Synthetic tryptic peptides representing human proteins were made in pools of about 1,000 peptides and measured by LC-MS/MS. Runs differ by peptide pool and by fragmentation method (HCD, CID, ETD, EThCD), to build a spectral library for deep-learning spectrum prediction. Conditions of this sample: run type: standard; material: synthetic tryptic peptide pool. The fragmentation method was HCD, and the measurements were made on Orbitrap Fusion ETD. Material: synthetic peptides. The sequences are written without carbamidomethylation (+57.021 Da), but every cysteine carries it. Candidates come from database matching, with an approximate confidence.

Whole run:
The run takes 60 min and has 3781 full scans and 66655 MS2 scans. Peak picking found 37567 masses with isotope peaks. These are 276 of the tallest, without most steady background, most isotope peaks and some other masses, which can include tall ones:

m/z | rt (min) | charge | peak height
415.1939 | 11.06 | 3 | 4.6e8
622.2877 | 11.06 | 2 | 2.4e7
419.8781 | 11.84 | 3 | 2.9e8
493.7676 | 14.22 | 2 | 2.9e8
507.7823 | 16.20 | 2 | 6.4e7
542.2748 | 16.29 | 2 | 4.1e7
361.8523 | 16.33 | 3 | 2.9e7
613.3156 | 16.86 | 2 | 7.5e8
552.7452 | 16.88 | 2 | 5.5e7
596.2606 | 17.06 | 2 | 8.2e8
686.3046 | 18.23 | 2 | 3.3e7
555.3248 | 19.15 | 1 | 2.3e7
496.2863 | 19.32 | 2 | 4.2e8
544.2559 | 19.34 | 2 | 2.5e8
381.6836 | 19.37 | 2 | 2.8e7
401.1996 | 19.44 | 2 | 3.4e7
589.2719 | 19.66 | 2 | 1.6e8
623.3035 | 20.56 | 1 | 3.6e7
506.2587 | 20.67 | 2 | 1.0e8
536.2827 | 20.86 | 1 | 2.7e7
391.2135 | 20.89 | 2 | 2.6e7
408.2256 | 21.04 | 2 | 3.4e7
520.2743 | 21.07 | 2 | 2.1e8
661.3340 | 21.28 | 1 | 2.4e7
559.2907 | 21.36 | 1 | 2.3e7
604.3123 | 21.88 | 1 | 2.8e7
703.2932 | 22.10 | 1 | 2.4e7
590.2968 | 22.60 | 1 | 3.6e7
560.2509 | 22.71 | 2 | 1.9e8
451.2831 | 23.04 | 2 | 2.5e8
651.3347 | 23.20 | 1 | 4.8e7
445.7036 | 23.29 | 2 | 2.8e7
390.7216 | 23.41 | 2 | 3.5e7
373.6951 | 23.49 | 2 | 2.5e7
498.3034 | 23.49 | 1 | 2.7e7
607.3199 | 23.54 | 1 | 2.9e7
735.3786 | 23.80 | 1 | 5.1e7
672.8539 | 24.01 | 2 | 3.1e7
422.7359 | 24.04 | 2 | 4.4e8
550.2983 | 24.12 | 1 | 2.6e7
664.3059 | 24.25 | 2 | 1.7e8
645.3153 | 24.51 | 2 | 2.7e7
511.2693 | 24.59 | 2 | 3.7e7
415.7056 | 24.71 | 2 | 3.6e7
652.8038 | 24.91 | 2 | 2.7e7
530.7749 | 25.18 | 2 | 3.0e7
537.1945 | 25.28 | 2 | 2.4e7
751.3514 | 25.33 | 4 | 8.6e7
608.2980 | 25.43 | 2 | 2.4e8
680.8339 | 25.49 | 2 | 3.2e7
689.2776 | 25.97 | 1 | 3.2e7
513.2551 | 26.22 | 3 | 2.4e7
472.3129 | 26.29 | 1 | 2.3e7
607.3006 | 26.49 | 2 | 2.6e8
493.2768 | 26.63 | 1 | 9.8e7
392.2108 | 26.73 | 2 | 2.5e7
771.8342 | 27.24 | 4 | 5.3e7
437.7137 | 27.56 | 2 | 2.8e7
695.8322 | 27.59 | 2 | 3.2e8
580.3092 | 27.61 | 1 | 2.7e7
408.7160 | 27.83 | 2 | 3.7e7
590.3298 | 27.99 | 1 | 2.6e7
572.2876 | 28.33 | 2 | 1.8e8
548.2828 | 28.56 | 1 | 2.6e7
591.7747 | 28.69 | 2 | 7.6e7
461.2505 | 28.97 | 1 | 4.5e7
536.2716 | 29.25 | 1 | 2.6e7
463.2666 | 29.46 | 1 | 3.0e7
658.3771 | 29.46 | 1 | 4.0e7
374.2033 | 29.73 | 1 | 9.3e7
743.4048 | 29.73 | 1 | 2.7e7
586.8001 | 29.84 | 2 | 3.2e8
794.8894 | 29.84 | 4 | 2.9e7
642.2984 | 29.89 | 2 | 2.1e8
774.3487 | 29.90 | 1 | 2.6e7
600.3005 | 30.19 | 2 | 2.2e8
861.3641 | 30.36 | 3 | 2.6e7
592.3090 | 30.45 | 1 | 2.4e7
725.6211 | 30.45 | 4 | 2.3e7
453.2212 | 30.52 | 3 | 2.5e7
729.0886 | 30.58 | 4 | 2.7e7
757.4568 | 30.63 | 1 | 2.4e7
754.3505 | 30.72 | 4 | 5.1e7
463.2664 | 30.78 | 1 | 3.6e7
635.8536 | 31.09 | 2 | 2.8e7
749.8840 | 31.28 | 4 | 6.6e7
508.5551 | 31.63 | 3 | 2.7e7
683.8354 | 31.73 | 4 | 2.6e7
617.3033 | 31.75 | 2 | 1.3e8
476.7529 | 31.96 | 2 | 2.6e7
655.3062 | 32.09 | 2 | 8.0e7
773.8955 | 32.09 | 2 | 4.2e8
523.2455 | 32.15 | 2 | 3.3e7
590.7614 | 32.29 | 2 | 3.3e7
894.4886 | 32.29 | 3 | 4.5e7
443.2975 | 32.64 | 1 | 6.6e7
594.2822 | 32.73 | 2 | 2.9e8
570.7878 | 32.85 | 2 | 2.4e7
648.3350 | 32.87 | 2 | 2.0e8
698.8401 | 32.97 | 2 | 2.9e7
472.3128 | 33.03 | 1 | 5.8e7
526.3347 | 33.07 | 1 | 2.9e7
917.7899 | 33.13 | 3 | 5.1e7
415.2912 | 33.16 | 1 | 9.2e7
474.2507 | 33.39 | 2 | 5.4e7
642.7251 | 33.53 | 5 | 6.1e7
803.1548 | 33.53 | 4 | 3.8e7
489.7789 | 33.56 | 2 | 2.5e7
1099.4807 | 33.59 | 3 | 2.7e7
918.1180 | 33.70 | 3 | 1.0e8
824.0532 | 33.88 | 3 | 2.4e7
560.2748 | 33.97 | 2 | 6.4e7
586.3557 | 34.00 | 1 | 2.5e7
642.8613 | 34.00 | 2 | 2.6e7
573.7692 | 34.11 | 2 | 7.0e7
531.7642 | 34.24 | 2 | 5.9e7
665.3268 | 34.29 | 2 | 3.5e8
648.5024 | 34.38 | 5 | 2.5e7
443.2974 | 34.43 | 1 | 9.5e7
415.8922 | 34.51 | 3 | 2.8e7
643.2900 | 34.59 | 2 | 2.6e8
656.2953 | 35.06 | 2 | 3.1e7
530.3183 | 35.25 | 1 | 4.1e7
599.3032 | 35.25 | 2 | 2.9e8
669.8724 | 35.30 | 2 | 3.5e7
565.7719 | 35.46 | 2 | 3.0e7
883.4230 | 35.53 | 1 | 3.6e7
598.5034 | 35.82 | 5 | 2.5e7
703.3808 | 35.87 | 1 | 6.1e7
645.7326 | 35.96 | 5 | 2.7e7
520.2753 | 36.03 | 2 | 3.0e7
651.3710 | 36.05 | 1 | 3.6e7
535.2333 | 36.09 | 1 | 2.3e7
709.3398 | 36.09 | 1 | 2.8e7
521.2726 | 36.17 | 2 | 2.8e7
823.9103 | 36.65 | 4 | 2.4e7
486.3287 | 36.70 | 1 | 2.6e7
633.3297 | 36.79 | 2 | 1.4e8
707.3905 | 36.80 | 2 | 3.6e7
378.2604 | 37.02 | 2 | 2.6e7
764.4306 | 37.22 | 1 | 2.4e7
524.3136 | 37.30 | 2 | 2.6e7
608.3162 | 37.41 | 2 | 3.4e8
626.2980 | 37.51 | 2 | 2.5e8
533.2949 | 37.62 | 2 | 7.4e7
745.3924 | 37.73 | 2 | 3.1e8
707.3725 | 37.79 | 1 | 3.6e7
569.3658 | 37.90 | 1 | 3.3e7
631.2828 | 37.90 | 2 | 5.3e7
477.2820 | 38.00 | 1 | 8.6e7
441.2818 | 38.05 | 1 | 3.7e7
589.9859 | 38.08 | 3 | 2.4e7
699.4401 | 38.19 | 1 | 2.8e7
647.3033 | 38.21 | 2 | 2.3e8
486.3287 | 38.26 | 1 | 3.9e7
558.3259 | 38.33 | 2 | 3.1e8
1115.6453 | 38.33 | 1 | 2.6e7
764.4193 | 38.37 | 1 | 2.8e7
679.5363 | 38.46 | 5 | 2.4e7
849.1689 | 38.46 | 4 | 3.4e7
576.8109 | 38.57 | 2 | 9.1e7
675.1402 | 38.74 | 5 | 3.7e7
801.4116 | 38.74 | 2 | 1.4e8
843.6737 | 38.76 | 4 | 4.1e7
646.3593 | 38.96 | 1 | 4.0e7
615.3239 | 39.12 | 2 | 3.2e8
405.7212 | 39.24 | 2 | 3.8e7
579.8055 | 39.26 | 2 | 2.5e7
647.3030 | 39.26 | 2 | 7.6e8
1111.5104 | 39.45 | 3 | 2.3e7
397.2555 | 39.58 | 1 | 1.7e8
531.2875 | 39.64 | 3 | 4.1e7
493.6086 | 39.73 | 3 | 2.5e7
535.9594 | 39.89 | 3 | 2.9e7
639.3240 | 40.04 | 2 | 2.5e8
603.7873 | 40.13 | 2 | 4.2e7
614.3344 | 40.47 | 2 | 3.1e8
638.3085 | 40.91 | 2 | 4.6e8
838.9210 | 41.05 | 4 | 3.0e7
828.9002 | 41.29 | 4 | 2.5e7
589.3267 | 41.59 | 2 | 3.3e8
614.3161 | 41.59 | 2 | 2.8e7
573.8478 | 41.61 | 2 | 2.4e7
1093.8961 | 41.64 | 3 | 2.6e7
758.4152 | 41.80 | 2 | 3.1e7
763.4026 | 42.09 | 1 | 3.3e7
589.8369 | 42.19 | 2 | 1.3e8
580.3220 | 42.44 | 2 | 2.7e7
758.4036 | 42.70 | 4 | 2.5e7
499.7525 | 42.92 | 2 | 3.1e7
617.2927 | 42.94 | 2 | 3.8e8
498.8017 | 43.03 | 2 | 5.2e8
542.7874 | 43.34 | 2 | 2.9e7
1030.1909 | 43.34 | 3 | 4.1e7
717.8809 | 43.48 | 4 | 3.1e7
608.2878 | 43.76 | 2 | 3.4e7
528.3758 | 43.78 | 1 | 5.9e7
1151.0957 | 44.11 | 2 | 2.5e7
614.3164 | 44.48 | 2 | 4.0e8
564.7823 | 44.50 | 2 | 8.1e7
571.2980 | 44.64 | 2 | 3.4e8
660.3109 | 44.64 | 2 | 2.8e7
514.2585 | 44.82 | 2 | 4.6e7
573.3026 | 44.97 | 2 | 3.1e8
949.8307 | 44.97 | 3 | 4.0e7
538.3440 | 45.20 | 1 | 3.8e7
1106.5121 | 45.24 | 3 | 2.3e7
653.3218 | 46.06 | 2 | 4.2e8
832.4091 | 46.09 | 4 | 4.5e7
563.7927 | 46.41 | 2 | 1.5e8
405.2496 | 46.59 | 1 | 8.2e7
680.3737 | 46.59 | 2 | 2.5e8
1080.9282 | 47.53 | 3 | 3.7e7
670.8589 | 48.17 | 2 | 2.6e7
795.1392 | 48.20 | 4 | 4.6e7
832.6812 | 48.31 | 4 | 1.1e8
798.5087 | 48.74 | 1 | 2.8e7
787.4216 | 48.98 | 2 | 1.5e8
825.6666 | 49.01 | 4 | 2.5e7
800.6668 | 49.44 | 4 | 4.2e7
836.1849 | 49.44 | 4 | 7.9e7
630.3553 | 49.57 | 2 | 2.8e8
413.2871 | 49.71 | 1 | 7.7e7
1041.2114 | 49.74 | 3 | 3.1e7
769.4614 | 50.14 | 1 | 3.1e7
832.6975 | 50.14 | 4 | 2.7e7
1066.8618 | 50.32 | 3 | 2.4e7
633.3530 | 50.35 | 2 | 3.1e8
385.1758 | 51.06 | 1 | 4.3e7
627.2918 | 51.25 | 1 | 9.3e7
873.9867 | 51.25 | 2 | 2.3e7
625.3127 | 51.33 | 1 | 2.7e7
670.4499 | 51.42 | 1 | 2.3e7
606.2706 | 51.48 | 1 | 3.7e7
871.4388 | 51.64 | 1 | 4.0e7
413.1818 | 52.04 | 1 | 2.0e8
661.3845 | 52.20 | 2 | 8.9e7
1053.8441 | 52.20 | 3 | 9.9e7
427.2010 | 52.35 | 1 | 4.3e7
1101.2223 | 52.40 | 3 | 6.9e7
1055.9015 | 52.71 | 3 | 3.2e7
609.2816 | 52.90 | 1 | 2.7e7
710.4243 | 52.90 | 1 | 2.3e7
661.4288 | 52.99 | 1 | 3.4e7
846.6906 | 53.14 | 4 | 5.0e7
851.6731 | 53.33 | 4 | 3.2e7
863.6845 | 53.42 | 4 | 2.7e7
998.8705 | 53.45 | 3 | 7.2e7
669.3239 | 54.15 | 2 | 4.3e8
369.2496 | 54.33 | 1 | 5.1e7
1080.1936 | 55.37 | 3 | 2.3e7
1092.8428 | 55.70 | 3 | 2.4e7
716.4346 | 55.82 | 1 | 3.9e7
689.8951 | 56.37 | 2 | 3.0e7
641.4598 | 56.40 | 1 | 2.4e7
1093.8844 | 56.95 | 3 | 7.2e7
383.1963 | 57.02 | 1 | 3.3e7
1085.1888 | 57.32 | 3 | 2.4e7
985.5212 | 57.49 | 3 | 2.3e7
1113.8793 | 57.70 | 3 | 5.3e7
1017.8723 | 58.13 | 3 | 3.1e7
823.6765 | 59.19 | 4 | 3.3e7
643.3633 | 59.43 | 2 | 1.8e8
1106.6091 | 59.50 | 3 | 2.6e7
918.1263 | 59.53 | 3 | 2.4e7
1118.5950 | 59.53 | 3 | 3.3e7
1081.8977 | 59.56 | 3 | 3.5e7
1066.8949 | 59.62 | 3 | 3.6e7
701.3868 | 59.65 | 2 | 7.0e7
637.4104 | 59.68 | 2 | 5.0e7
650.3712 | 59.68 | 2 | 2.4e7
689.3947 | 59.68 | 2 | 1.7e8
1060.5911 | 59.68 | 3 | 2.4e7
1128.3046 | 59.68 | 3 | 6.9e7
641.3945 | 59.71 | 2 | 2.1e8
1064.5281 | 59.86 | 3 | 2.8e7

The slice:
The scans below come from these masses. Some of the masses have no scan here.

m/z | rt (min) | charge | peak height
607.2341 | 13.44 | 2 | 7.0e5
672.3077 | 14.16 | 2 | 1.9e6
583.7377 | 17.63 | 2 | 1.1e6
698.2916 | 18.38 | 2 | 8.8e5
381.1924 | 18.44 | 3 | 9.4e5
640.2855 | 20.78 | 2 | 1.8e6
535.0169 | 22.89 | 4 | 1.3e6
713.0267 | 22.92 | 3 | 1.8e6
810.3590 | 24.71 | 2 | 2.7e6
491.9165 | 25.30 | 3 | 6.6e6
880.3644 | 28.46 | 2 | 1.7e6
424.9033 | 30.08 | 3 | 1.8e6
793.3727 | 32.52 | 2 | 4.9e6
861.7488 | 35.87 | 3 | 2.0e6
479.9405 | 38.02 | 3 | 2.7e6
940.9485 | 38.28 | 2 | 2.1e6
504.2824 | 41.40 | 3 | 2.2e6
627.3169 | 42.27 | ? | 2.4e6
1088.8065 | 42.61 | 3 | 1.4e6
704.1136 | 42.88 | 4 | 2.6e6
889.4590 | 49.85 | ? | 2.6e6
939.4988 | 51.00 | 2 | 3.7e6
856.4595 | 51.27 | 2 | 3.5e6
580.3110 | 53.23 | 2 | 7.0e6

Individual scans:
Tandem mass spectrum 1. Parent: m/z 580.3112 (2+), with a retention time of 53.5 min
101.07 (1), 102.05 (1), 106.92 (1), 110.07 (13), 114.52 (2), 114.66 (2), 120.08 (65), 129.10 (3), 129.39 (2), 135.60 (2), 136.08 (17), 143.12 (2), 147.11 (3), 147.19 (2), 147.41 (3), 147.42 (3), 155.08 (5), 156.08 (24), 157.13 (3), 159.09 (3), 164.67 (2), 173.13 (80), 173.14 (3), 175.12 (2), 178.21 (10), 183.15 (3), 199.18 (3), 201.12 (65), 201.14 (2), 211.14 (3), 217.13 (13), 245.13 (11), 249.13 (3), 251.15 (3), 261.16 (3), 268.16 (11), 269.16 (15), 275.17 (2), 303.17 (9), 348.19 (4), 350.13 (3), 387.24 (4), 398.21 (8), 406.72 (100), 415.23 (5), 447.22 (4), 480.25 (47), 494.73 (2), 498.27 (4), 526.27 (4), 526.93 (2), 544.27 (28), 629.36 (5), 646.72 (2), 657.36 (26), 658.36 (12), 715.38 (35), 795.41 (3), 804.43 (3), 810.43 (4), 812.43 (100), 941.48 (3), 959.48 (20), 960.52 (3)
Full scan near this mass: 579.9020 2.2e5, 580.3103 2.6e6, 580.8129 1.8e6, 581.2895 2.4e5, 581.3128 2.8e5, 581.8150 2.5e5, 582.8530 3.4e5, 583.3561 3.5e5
Proposed peptides:
1. SIFPGLFEIH	confident, 99%
Identified fragments:
y7++: 406.72
y7: 812.43
a2: 173.13
b2: 201.12
immonium F: 120.08
y8++: 480.25
y6: 715.38
int PGLFE: 544.27
int PGLFEI: 657.36
y1: 156.08
y2: 269.16
immonium H: 110.07
int FP-CO: 217.13
y5: 658.36
int PGL: 268.16
int FP: 245.13
y3: 398.21
int PG: 155.08
int IFPG: 415.23
b3: 348.19
int GLFE: 447.22
y8-H2O: 941.48
int IF: 261.16
y2-H2O: 251.15
immonium E: 102.05

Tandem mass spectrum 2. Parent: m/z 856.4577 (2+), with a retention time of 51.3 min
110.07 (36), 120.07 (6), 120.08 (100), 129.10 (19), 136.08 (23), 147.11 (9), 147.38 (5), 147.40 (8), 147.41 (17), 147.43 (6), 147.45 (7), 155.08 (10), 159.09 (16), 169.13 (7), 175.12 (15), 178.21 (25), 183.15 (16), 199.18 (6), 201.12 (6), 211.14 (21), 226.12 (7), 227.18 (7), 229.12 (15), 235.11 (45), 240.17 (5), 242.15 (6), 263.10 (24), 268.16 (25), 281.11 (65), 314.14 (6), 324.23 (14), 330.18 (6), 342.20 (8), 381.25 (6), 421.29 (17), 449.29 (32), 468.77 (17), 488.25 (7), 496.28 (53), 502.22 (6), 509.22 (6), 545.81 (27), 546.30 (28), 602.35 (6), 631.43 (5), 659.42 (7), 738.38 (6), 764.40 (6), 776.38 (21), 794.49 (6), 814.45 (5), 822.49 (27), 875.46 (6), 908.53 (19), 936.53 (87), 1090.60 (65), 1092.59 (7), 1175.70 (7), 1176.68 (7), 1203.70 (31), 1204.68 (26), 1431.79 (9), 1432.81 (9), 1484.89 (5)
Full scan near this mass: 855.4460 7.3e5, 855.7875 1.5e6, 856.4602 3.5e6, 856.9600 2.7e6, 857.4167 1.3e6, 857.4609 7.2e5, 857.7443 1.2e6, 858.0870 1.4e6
Proposed peptides:
1. VVLHPLYNPGILDFD	confident, 99%
Identified fragments:
immonium F: 120.08
b8: 936.53
y2: 281.11
b10: 1090.60
int PGILD: 496.28
immonium H: 110.07
b4: 449.29
b11: 1203.70
b10++ 13C: 546.30
b7: 822.49
b10++: 545.81
b11 13C: 1204.68
int PGI: 268.16
y2-H2O: 263.10
immonium Y: 136.08
y7: 776.38
int PL: 211.14
a8: 908.53
a4: 421.29
b8++: 468.77
int PL-CO: 183.15
int LD: 229.12
int PG: 155.08
b13 13C: 1432.81
b13: 1431.79
int ILD: 342.20
b6: 659.42
a11: 1175.70
int IL: 227.18
int PLYN: 488.25
int LD-CO: 201.12
b11++: 602.35
y4: 509.22
int PGIL: 381.25
a7: 794.49
int IL-CO: 199.18
a6: 631.43

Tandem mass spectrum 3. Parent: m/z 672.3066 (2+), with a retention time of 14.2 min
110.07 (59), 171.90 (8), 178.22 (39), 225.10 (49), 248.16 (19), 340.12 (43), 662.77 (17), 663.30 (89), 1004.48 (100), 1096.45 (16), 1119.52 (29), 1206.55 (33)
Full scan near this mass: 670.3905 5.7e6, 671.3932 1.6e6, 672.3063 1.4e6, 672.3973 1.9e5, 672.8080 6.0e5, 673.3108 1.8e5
Proposed peptides:
1. HSDPESLGGTDTK	probable, 90%
Identified fragments:
y10: 1004.48
parent-H2O++: 663.30
immonium H: 110.07
b2: 225.10
b3: 340.12
y12: 1206.55
y11: 1119.52
y2: 248.16
b11: 1096.45

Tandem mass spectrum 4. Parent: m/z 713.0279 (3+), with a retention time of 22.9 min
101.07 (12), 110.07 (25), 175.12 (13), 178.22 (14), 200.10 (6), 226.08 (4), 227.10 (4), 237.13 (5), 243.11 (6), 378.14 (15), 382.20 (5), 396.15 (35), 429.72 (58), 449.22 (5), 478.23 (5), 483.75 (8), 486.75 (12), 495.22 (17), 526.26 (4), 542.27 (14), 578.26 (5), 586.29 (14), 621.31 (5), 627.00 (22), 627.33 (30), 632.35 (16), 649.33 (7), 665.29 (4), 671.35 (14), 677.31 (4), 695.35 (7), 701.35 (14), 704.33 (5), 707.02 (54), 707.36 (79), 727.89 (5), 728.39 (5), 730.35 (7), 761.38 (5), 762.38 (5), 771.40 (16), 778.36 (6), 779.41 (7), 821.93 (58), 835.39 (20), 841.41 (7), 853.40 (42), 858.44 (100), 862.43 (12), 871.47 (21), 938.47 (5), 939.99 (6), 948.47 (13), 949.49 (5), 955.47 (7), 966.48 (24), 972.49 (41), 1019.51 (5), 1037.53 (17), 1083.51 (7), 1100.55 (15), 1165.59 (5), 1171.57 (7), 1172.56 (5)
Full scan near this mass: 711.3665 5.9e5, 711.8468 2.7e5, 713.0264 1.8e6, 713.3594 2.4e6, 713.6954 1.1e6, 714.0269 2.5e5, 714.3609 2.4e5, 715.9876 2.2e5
Proposed peptides:
1. EEHVTSLGLAQNPENQSRK	confident, 99%
Identified fragments:
y7: 858.44
parent-NH3+++: 707.36
y15++: 821.93
y7++: 429.72
parent-H2O+++: 707.02
b8: 853.40
y8: 972.49
b3: 396.15
y17+++ 13C: 627.33
immonium H: 110.07
b9: 966.48
y17+++: 627.00
y16++: 871.47
b8-H2O: 835.39
b10: 1037.53
b4: 495.22
y5: 632.35
y14++: 771.40
b3-H2O: 378.14
y9: 1100.55
y9-NH3++: 542.27
y10++: 586.29
y12++: 671.35
b9-H2O: 948.47
immonium Q: 101.07
y8++: 486.75
b9++: 483.75
y8-NH3: 955.47
y7-NH3: 841.41
y9-NH3: 1083.51
y10: 1171.57
b7-H2O: 778.36
int AQ: 200.10
y17++: 939.99
int QN: 243.11
b5-H2O: 578.26
b10-H2O: 1019.51
y10 13C: 1172.56
y6: 761.38
b11: 1165.59
y6 13C: 762.38
y13++ 13C: 728.39
y13++: 727.89
int HV: 237.13
y8-NH3++: 478.23
int PE: 227.10
b6-H2O: 665.29

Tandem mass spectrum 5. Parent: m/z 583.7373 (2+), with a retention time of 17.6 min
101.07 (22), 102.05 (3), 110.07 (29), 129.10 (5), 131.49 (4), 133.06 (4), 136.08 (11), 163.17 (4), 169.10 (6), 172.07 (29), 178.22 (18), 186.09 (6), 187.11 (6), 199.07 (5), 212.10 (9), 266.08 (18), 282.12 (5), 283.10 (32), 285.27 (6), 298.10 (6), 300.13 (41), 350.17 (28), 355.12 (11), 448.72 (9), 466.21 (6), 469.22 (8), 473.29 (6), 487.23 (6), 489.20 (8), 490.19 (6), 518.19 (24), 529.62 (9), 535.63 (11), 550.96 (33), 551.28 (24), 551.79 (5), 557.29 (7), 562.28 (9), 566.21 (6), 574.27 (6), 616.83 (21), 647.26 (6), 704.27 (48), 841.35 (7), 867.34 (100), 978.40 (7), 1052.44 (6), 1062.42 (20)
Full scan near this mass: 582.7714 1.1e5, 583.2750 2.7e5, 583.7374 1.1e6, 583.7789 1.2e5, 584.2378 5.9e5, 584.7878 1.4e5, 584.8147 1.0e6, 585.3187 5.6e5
Proposed peptides:
1. NGQYGCHPYA	confident, 99%
Identified fragments:
y7: 867.34
y6: 704.27
b3: 300.13
b3-NH3: 283.10
b2: 172.07
immonium H: 110.07
y3: 350.17
int YGCH: 518.19
immonium Q: 101.07
int GCH: 355.12
immonium Y: 136.08
y4-H2O: 469.22
y5: 647.26
int GQ: 186.09
int CH: 298.10
y4: 487.23
b3-H2O: 282.12

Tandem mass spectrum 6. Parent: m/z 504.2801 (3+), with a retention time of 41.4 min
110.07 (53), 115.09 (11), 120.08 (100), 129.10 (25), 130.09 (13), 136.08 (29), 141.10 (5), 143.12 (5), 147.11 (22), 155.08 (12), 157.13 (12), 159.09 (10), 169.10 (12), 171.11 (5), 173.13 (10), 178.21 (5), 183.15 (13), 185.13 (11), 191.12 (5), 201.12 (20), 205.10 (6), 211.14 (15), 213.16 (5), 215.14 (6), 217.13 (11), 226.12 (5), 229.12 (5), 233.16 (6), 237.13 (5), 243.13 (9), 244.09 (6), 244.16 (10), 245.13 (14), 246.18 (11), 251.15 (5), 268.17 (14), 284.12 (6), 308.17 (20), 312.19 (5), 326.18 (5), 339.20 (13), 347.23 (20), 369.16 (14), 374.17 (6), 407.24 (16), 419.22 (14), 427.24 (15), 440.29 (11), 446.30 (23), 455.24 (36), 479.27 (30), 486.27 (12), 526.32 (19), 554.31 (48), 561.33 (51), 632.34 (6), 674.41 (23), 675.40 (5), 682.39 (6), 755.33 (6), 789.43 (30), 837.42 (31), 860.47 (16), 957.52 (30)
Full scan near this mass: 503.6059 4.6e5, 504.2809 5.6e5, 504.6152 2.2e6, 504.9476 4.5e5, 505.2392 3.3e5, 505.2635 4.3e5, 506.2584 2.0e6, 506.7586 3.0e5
Proposed peptides:
1. FGIHVPADLDVTVK	confident, 99%
Identified fragments:
immonium F: 120.08
immonium H: 110.07
y5: 561.33
b5: 554.31
b4: 455.24
b8: 837.42
y9: 957.52
y7: 789.43
y9++: 479.27
y1-H2O: 129.10
y4: 446.30
y6: 674.41
y1: 147.11
int GIH: 308.17
int VT: 201.12
y3: 347.23
a5: 526.32
int GIHV: 407.24
y8: 860.47
a4: 427.24
b8++: 419.22
int VPA: 268.17
y1-NH3: 130.09
int PA: 169.10
y2: 246.18
int VT-CO: 173.13
int PAD: 284.12
y13++: 682.39
y4-NH3++: 215.14
b2: 205.10
int IH: 251.15
y6 13C: 675.40
int GI: 171.11
int DL: 229.12
int PA-CO: 141.10
int HV: 237.13
int GI-CO: 143.12
b6++: 326.18

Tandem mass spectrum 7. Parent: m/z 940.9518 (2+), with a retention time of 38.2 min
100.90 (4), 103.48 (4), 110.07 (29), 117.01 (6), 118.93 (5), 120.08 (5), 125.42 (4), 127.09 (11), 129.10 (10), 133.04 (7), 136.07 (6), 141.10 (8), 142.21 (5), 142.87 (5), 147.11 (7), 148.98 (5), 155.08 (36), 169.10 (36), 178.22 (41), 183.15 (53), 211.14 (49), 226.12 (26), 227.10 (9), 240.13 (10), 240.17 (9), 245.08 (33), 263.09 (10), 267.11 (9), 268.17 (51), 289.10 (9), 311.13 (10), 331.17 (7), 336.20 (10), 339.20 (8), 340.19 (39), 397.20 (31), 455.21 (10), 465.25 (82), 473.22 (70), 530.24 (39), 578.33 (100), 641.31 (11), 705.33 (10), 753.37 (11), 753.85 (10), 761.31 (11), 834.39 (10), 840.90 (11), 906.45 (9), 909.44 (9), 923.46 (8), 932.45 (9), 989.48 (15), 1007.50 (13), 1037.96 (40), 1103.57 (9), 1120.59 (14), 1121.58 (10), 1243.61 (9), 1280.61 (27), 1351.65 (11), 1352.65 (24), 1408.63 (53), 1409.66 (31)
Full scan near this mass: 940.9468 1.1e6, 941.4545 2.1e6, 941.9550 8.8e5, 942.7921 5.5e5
Proposed peptides:
1. VVHELPACTLCAGPLED	confident, 99%
Identified fragments:
b5: 578.33
b4: 465.25
y4: 473.22
int LP-CO: 183.15
int GPL: 268.17
int LP: 211.14
int ELP: 340.19
y5: 530.24
int PA: 169.10
int GP: 155.08
y2-H2O: 245.08
int GPLE: 397.20
immonium H: 110.07
b11: 1280.61
int AGP: 226.12
b9-H2O: 989.48
b10: 1120.59
b9: 1007.50
int GP-CO: 127.09
b12: 1351.65
y7: 761.31
b14++: 753.37
b10 13C: 1121.58
y4-H2O: 455.21
y2: 263.09
b3: 336.20
int HE: 267.11
int CAG: 289.10
b8: 906.45
parent-NH3++: 932.45
int AGPL: 339.20
int PA-CO: 141.10
immonium C(cam): 133.04

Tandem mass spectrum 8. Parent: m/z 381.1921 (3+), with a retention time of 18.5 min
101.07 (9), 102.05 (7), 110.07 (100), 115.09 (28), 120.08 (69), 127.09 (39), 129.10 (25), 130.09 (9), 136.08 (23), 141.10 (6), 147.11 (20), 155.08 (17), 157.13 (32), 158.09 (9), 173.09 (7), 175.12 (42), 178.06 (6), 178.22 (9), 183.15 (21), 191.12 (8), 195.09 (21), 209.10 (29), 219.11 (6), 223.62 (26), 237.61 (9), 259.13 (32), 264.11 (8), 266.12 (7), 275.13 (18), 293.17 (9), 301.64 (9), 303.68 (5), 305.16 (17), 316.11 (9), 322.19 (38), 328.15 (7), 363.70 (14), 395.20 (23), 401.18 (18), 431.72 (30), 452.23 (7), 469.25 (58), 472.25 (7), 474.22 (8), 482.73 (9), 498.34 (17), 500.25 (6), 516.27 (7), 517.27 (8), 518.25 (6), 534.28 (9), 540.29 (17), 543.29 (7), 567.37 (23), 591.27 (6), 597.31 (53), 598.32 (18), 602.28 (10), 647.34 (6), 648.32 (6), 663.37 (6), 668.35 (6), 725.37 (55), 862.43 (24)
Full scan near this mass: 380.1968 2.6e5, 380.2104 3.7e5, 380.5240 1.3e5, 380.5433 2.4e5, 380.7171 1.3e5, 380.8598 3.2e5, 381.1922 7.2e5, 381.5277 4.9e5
Proposed peptides:
1. AAHHGAGAFFR	confident, 99%
Identified fragments:
immonium H: 110.07
immonium F: 120.08
y3: 469.25
y7: 725.37
y5: 597.31
y1: 175.12
y2: 322.19
y8++: 431.72
b4++: 209.10
a2: 115.09
y8: 862.43
int HG: 195.09
int HH: 275.13
y5 13C: 598.32
y4: 540.29
y2-NH3: 305.16
b7: 602.28
b5++: 237.61
b7++: 301.64
y1-NH3: 158.09
b5: 474.22
int AF-CO: 191.12
y3-NH3: 452.23
int HGA: 266.12
y9++: 500.25
int AF: 219.11
y6: 668.35

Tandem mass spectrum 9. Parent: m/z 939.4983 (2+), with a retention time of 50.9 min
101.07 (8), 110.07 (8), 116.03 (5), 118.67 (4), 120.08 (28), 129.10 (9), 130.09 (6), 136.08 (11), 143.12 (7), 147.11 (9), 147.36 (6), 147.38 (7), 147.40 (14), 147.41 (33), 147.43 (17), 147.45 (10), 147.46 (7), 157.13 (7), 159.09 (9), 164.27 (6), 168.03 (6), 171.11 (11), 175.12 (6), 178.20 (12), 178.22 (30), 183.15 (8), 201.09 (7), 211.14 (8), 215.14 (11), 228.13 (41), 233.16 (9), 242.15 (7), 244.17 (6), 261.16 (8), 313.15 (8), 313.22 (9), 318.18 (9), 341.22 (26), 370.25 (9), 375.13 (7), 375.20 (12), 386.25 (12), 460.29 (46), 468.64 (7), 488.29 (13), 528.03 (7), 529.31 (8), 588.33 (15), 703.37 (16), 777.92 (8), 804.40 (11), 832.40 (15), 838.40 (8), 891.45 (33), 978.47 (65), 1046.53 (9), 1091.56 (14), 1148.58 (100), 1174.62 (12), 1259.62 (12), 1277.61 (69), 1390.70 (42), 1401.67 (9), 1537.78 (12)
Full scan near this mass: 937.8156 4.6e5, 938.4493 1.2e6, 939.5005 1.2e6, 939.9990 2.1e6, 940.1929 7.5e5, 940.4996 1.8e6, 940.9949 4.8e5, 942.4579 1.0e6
Proposed peptides: not identified

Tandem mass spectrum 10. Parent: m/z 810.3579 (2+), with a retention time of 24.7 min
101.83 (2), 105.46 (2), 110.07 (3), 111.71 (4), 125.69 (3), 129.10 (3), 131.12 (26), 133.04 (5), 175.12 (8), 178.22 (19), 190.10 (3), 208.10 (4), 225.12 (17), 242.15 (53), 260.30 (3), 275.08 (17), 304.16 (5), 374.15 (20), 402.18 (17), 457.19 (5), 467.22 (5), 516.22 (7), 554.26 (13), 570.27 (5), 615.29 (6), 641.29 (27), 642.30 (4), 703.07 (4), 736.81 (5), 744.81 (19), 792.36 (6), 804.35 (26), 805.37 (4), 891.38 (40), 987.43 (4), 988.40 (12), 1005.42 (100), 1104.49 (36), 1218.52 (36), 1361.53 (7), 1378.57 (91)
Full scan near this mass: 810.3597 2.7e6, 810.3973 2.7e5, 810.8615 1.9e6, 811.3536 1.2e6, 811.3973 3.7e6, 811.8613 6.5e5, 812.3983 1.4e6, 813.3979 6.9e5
Proposed peptides:
1. LQCNVNSYSSYER	confident, 99%
Identified fragments:
y8: 1005.42
y11: 1378.57
b2: 242.15
y7: 891.38
y10: 1218.52
y9: 1104.49
y5: 641.29
y6: 804.35
int CNV: 374.15
y12-H2O++: 744.81
b2-NH3: 225.12
b3: 402.18
int CN: 275.08
y4: 554.26
y8-NH3: 988.40
y1: 175.12
y11-NH3: 1361.53
b4: 516.22
b5: 615.29
y3: 467.22
immonium C(cam): 133.04
y2: 304.16
y8-H2O: 987.43

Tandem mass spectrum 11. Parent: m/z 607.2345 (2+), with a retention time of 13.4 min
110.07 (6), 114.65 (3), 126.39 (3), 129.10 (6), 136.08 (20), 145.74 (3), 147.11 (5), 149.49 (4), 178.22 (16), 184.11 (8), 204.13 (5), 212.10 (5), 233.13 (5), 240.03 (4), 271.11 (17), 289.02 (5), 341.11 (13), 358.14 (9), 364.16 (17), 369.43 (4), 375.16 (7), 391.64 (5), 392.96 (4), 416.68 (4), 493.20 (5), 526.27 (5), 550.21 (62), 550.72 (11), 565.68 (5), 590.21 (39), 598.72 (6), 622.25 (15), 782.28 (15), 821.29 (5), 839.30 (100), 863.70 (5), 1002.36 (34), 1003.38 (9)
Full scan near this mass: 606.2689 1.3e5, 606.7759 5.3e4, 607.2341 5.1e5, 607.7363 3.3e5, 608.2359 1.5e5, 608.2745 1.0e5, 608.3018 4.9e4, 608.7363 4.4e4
Proposed peptides:
1. NPYGCEECGK	confident, 99%
Identified fragments:
y7: 839.30
y9++: 550.21
y8: 1002.36
immonium Y: 136.08
y3: 364.16
y6: 782.28
y5: 622.25
y9++ 13C: 550.72
b3-NH3: 358.14
a2: 184.11
b3: 375.16
y1-H2O: 129.10
parent-NH3++: 598.72
b2: 212.10
y4: 493.20
y1: 147.11
y6++: 391.64
y7-H2O: 821.29
y2: 204.13

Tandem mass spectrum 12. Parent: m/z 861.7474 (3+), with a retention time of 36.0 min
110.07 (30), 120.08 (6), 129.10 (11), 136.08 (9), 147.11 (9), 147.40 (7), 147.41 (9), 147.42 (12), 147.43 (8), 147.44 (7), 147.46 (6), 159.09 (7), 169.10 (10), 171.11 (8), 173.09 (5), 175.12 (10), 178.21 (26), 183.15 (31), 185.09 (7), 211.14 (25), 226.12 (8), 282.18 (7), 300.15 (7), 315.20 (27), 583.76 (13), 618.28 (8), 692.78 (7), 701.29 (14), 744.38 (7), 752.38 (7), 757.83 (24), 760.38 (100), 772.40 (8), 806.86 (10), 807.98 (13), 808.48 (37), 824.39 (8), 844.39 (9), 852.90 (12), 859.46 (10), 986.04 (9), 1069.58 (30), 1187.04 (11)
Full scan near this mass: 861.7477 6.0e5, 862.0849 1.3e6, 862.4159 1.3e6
Proposed peptides:
1. LPASGECQWHYANPLVPSSSSPAK	probable, 90%
Identified fragments:
y8: 760.38
a2: 183.15
immonium H: 110.07
y11: 1069.58
y3: 315.20
b2: 211.14
b13++: 757.83
b10++: 583.76
y22++: 1187.04
y1-H2O: 129.10
y9: 859.46
int PA: 169.10
y1: 147.11
immonium Y: 136.08
int PS: 185.09
b3: 282.18
immonium W: 159.09

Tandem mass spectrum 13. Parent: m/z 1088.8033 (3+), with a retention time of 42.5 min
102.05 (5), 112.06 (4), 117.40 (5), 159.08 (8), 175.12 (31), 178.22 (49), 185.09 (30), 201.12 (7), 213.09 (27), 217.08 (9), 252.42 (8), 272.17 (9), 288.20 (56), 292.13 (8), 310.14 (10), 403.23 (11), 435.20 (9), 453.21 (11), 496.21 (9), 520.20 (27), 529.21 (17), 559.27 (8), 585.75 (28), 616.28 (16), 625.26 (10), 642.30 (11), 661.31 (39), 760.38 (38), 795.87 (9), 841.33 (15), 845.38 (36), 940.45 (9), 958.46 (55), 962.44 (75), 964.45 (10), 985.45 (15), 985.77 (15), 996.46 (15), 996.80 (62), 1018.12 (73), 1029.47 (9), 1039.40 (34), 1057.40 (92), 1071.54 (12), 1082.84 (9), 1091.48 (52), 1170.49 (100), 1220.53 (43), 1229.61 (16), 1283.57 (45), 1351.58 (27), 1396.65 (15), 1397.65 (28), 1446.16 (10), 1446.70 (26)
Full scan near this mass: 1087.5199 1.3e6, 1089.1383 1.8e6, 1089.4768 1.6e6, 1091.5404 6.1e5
Proposed peptides:
1. AASHEESESEILISADDEMEESDVEEDLR	confident, 99%
Identified fragments:
b11: 1170.49
b10: 1057.40
y8: 962.44
y2: 288.20
y9: 1091.48
b12: 1283.57
y10: 1220.53
y5: 661.31
y6: 760.38
b10-H2O: 1039.40
y1: 175.12
b11++: 585.75
b10-H2O++: 520.20
y11: 1351.58
b10++: 529.21
b13: 1396.65
b8: 841.33
y3: 403.23
b12++: 642.30
b6: 625.26
int ES: 217.08
b5: 496.21
int AS: 159.08
int IS: 201.12
immonium E: 102.05

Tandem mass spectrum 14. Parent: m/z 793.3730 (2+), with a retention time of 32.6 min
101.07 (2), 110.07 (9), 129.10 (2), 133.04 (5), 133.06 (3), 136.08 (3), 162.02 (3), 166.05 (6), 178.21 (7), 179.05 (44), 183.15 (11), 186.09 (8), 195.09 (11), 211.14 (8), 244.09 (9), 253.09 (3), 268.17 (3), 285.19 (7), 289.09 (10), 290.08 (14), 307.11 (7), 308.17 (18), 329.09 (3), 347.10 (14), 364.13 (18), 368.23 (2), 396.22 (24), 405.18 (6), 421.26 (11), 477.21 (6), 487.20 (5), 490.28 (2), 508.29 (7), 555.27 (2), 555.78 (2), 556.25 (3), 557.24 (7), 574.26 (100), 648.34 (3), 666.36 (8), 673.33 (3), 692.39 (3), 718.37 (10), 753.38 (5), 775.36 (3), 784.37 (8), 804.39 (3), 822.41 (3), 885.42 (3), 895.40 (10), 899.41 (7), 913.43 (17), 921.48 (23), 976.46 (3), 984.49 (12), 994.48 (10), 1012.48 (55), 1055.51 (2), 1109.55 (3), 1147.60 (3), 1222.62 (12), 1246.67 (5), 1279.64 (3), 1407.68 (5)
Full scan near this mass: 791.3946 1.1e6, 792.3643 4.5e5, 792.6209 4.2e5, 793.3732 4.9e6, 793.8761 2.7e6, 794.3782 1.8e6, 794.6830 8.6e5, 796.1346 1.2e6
Proposed peptides:
1. GHILSGTSCVPLGQC	confident, 99%
Identified fragments:
y5: 574.26
b10: 1012.48
y1: 179.05
int PLGQ: 396.22
y3: 364.13
b3: 308.17
b9: 913.43
y2-NH3: 290.08
y3-NH3: 347.10
a10: 984.49
b12: 1222.62
int PL-CO: 183.15
b2: 195.09
b4: 421.26
y2-H2O: 289.09
b9-H2O: 895.40
b10-H2O: 994.48
immonium H: 110.07
int GQ: 186.09
parent-H2O++: 784.37
b7: 666.36
int PL: 211.14
y2: 307.11
y5-NH3: 557.24
b5: 508.29
y4: 477.21
immonium C(cam): 133.04
b14: 1407.68
b8: 753.38
y6: 673.33
b13: 1279.64
int PLG: 268.17
b7-H2O: 648.34
a9: 885.42
b11: 1109.55
immonium Q: 101.07
b11++: 555.27
b5-H2O: 490.28

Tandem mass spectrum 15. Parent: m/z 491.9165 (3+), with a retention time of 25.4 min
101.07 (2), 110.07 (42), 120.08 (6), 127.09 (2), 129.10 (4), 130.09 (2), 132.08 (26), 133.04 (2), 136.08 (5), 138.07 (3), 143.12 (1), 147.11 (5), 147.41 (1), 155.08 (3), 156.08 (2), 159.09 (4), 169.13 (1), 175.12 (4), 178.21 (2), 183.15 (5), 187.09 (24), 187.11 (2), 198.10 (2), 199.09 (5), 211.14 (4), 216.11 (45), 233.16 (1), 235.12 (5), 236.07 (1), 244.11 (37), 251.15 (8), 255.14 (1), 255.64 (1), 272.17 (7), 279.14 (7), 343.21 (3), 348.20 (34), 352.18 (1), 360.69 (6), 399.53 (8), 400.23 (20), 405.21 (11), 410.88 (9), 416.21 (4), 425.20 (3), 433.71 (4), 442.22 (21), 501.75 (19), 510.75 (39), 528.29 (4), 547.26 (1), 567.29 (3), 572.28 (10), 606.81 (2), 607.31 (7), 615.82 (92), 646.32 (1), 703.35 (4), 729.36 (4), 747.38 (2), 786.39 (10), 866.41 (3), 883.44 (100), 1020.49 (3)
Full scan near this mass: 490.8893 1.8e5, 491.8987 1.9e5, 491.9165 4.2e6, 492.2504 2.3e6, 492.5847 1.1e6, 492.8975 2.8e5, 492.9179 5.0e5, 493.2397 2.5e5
Proposed peptides:
1. GWPLHPGSNQGAPR	confident, 99%
Identified fragments:
y9: 883.44
y12++: 615.82
a2: 216.11
immonium H: 110.07
y10++: 510.75
b2: 244.11
int PLH: 348.20
y9++: 442.22
y4: 400.23
y10-H2O++: 501.75
y8: 786.39
y12+++: 410.88
int LH: 251.15
y12-NH3++: 607.31
y2: 272.17
int PL-CO: 183.15
int HP: 235.12
y7: 729.36
y9-NH3++: 433.71
y5: 528.29
y1: 175.12
int PL: 211.14
immonium W: 159.09
y10: 1020.49
y11++: 567.29
int PG: 155.08
y9-NH3: 866.41
y3: 343.21
y12-H2O++: 606.81
int PG-CO: 127.09
immonium Q: 101.07
y2-NH3: 255.14

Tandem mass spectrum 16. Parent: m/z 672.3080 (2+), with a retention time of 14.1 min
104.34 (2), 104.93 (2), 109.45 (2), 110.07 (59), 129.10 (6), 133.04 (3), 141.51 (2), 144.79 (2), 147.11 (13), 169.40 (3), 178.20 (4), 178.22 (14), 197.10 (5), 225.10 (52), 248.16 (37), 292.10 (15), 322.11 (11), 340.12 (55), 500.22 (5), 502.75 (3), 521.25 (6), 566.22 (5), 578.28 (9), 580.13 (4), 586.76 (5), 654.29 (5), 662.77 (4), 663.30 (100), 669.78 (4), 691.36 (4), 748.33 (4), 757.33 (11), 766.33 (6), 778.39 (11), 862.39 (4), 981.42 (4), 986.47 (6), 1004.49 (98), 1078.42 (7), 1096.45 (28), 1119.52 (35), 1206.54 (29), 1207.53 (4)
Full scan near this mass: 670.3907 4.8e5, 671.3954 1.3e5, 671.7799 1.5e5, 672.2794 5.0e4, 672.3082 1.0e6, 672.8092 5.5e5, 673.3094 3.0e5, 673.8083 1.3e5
Same precursor as scan 3 and at about the same time. The peaks in common include scan 3's b2, b3, b11, y2, y10, y11 and y12.
Proposed peptides:
1. HSDPESLGGTDTK	confident, 99%
Identified fragments:
parent-H2O++: 663.30
y10: 1004.49
immonium H: 110.07
b3: 340.12
b2: 225.10
y2: 248.16
y11: 1119.52
y12: 1206.54
b11: 1096.45
y1: 147.11
y8: 778.39
b3-H2O: 322.11
y6: 578.28
b7: 766.33
y10-H2O: 986.47
y1-H2O: 129.10
y5: 521.25
b5: 566.22
a2: 197.10
y12 13C: 1207.53
b7-H2O: 748.33
y7: 691.36
b10: 981.42
y10++: 502.75

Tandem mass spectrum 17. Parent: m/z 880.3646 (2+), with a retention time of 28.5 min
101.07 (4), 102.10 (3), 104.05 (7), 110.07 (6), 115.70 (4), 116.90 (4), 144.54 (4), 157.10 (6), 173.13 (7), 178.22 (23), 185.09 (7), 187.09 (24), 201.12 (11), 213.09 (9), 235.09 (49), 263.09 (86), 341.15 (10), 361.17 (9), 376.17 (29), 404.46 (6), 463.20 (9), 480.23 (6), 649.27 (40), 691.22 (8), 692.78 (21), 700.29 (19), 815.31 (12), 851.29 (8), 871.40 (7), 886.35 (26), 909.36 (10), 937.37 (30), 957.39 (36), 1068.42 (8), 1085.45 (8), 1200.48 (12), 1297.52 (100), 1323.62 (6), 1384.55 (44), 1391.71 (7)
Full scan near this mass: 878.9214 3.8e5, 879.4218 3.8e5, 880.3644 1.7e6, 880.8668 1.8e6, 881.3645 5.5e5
Proposed peptides:
1. MMLSPDQAADSDHPSSA	confident, 99%
Identified fragments:
y13: 1297.52
b2: 263.09
a2: 235.09
y14: 1384.55
y13++: 649.27
y10: 957.39
b3: 376.17
y9: 886.35
y14++: 692.78
y7: 700.29
y8: 815.31
y12: 1200.48
int LS: 201.12
int PDQ: 341.15
b4: 463.20
int PD: 213.09
y4: 361.17
y11-NH3: 1068.42
y11: 1085.45
immonium M: 104.05
int SP: 185.09
int LS-CO: 173.13
immonium H: 110.07
int SP-CO: 157.10
immonium Q: 101.07

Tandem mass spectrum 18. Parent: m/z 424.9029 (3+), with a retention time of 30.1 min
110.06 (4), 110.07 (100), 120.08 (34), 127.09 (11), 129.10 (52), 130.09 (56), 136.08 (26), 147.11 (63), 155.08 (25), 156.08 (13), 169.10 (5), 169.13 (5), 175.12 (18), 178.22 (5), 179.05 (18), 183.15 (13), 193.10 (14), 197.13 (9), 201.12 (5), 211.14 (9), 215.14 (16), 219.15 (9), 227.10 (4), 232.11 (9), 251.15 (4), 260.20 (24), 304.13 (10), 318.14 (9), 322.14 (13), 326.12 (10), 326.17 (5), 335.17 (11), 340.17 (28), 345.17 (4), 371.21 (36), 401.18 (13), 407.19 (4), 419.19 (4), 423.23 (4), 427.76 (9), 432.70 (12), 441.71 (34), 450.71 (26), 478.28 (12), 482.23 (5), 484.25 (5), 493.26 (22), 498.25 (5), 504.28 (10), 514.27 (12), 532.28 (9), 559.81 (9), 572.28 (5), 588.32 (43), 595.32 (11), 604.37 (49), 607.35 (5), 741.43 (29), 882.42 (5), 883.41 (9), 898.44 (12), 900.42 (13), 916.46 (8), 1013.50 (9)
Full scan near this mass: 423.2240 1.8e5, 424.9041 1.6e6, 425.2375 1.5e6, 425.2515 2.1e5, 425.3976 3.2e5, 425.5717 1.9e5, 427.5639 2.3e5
Proposed peptides:
1. PGYTLHGSSLLK	confident, 99%
Identified fragments:
immonium H: 110.07
y1: 147.11
y1-NH3: 130.09
y1-H2O: 129.10
y6: 604.37
y11++: 588.32
y7++: 371.21
b9-H2O++: 441.71
y7: 741.43
immonium Y: 136.08
b9++: 450.71
b2: 155.08
y2: 260.20
int TL: 215.14
b9: 900.42
int GYT: 322.14
b4-H2O: 401.18
b5-H2O: 514.27
y9++: 478.28
a2: 127.09
b6++: 335.17
a5: 504.28
int GYT-H2O: 304.13
b3: 318.14
y8++: 427.76
b5: 532.28
y10++: 559.81
int TL-H2O: 197.13
b10: 1013.50
int SL: 201.12
b9-H2O: 882.42
b6-H2O++: 326.17
b10-H2O++: 498.25
int GSSL: 345.17
int LH: 251.15
b4: 419.19
b8++: 407.19

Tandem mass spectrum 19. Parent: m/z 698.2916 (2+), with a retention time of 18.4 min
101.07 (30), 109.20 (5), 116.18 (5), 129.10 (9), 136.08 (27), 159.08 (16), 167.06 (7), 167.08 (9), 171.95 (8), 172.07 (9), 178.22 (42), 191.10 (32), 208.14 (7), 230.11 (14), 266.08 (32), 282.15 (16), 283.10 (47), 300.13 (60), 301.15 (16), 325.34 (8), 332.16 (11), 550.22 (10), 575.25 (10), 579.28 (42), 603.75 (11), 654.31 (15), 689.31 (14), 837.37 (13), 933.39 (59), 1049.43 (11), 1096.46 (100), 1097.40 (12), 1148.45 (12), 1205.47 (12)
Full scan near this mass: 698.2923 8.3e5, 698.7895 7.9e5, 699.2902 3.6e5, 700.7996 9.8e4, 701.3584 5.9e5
Compared with scan 5, this peptide measures about 229.11 Da heavier. Shared peaks include scan 5's b2 and b3. Moved by the same mass: scan 5's y3 to 579.28 (y6 here), y6 to 933.39 (y9 here), y7 to 1096.46 (y10 here).
Proposed peptides:
1. NGQYGCHPYAGTA	confident, 99%
Identified fragments:
y10: 1096.46
b3: 300.13
y9: 933.39
b3-NH3: 283.10
y6: 579.28
y2: 191.10
immonium Q: 101.07
immonium Y: 136.08
y4-H2O: 301.15
int GT: 159.08
y3-H2O: 230.11
b11: 1205.47
b10: 1148.45
y11-H2O++: 603.75
int PYA: 332.16
b2: 172.07

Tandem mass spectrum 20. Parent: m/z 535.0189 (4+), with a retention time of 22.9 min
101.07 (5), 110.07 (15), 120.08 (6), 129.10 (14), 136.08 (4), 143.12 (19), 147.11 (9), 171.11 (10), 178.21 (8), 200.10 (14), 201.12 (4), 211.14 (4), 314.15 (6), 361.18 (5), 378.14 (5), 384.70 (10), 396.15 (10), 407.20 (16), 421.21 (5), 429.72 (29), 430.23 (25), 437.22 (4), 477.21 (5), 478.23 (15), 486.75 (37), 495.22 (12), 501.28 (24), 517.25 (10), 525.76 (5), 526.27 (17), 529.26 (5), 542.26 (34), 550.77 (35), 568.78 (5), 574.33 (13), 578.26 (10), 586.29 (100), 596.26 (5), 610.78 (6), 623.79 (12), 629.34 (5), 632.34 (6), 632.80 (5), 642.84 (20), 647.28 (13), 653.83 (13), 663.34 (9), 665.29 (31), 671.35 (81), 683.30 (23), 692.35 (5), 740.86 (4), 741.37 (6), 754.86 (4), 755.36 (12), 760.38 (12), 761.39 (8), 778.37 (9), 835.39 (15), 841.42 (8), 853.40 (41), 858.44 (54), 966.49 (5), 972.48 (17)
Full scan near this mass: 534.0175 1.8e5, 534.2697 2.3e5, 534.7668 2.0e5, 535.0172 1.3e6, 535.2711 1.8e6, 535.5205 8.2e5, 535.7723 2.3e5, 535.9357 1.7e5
The same neutral mass as scan 4, in a different charge state and at about the same time. Recurring here: that scan's y5, y6, y7, y7++, y8, y8++, y10++ and y12++.
Proposed peptides:
1. EEHVTSLGLAQNPENQSRK	confident, 99%
Identified fragments:
y10++: 586.29
y12++: 671.35
y7: 858.44
b8: 853.40
y8++: 486.75
y9++: 550.77
y9-NH3++: 542.26
b6-H2O: 665.29
y7++: 429.72
y7++ 13C: 430.23
y4-NH3: 501.28
b6: 683.30
y11++: 642.84
int LG-CO: 143.12
y8: 972.48
b8-H2O: 835.39
y8-NH3++: 478.23
immonium H: 110.07
int AQ: 200.10
y1-H2O: 129.10
b4: 495.22
int LG: 171.11
b5-H2O: 578.26
b3: 396.15
y1: 147.11
b7-H2O: 778.37
y6: 761.39
y7-NH3: 841.42
y5: 632.34
int AQN: 314.15
b5: 596.26
b4-H2O: 477.21
immonium Q: 101.07
y7-NH3++: 421.21
b3-H2O: 378.14
b9: 966.49
int VT: 201.12

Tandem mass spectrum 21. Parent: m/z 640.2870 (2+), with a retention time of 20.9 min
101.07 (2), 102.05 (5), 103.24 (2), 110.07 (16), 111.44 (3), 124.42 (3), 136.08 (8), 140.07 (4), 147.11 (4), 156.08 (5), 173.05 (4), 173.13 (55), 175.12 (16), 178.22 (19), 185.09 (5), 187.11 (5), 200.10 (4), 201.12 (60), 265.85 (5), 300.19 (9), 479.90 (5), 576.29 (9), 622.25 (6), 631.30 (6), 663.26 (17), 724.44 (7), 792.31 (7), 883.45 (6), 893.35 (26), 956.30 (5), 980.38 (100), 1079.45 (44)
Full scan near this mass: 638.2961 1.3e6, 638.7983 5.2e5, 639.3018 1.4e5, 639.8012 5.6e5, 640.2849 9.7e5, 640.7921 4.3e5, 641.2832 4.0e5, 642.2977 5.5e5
Proposed peptides:
1. SLVSTEDEEDR	confident, 99%
Identified fragments:
y8: 980.38
b2: 201.12
a2: 173.13
y9: 1079.45
y7: 893.35
y5: 663.26
y1: 175.12
b3: 300.19
int VS: 187.11
immonium E: 102.05

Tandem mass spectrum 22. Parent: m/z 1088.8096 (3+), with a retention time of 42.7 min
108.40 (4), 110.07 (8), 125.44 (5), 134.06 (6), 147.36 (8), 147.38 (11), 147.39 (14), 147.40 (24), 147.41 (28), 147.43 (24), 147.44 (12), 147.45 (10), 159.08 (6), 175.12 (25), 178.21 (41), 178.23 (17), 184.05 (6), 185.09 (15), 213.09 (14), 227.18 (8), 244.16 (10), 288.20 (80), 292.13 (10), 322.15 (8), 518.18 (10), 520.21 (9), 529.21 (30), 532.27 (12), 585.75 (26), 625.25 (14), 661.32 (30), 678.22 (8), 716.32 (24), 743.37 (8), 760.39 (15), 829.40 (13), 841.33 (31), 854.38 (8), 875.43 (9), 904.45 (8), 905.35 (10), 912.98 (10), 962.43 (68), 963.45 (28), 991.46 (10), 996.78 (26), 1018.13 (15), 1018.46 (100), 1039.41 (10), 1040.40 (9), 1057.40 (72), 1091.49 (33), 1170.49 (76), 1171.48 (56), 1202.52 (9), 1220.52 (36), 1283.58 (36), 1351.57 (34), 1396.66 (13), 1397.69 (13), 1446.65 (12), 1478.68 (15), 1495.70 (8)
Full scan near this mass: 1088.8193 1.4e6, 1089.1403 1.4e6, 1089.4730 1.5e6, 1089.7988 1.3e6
Same precursor as scan 13 and at about the same time. Recurring here: scan 13's y1, y2, y5, y6, y8, y9, y10 and y11.
Proposed peptides:
1. AASHEESESEILISADDEMEESDVEEDLR	probable, 90%
Identified fragments:
y2: 288.20
b11: 1170.49
b10: 1057.40
y8: 962.43
b12: 1283.58
y10: 1220.52
y11: 1351.57
y9: 1091.49
b8: 841.33
y5: 661.32
b10++: 529.21
y8 13C: 963.45
b11++: 585.75
y1: 175.12
y6: 760.39
b6: 625.25
b13: 1396.66
b13 13C: 1397.69
y4: 532.27
b10-H2O: 1039.41
y7: 875.43
y10-H2O: 1202.52
b10-H2O++: 520.21
y6-NH3: 743.37
int IL: 227.18
y5-H2O++: 322.15
immonium H: 110.07
int AS: 159.08

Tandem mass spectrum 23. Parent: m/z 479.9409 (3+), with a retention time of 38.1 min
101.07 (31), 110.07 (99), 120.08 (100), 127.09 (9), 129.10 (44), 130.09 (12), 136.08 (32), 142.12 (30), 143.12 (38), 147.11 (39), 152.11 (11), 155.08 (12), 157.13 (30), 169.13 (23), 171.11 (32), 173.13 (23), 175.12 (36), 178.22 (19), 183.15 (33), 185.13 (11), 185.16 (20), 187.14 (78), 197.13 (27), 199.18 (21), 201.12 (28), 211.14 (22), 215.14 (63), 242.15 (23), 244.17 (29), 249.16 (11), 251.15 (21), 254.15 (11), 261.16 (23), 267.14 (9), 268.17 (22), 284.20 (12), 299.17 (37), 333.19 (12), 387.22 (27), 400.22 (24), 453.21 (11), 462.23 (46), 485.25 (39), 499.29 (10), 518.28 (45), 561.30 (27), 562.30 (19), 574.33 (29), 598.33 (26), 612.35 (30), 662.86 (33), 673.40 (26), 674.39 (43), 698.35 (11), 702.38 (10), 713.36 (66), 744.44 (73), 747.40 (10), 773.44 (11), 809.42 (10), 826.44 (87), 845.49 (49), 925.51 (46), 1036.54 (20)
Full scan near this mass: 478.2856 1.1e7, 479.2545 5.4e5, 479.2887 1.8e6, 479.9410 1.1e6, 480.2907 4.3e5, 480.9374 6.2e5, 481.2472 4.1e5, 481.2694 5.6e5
Proposed peptides:
1. LTGLQVLDLSHNK	confident, 99%
Identified fragments:
immonium H: 110.07
y7: 826.44
a2: 187.14
y6: 713.36
b2: 215.14
y8: 925.51
y9-H2O++: 518.28
y1-H2O: 129.10
y4: 485.25
y1: 147.11
int GLQ: 299.17
y12++: 662.86
immonium Q: 101.07
y11++: 612.35
a3: 244.17
b2-H2O: 197.13
y5: 598.33
int TGLQ: 400.22
y2: 261.16
y9-NH3: 1036.54
y1-NH3: 130.09
b3-H2O: 254.15
int DLSH: 453.21
y7-NH3: 809.42

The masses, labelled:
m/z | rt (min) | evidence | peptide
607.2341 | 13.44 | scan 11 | NPYGCEECGK
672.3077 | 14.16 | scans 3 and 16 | HSDPESLGGTDTK
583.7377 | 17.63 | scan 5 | NGQYGCHPYA
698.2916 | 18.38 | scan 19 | NGQYGCHPYAGTA
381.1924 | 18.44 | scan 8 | AAHHGAGAFFR
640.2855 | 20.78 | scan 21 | SLVSTEDEEDR
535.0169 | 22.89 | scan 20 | EEHVTSLGLAQNPENQSRK
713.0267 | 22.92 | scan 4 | EEHVTSLGLAQNPENQSRK
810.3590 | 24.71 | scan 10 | LQCNVNSYSSYER
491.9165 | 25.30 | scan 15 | GWPLHPGSNQGAPR
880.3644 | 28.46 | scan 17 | MMLSPDQAADSDHPSSA
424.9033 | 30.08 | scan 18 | PGYTLHGSSLLK
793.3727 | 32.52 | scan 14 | GHILSGTSCVPLGQC
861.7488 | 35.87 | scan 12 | LPASGECQWHYANPLVPSSSSPAK
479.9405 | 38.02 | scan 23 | LTGLQVLDLSHNK
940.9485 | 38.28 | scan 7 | VVHELPACTLCAGPLED
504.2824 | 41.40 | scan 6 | FGIHVPADLDVTVK
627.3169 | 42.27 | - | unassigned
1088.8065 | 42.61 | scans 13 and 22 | AASHEESESEILISADDEMEESDVEEDLR
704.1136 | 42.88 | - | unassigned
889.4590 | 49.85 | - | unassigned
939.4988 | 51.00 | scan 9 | unassigned
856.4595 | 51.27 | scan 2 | VVLHPLYNPGILDFD
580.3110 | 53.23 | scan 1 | SIFPGLFEIH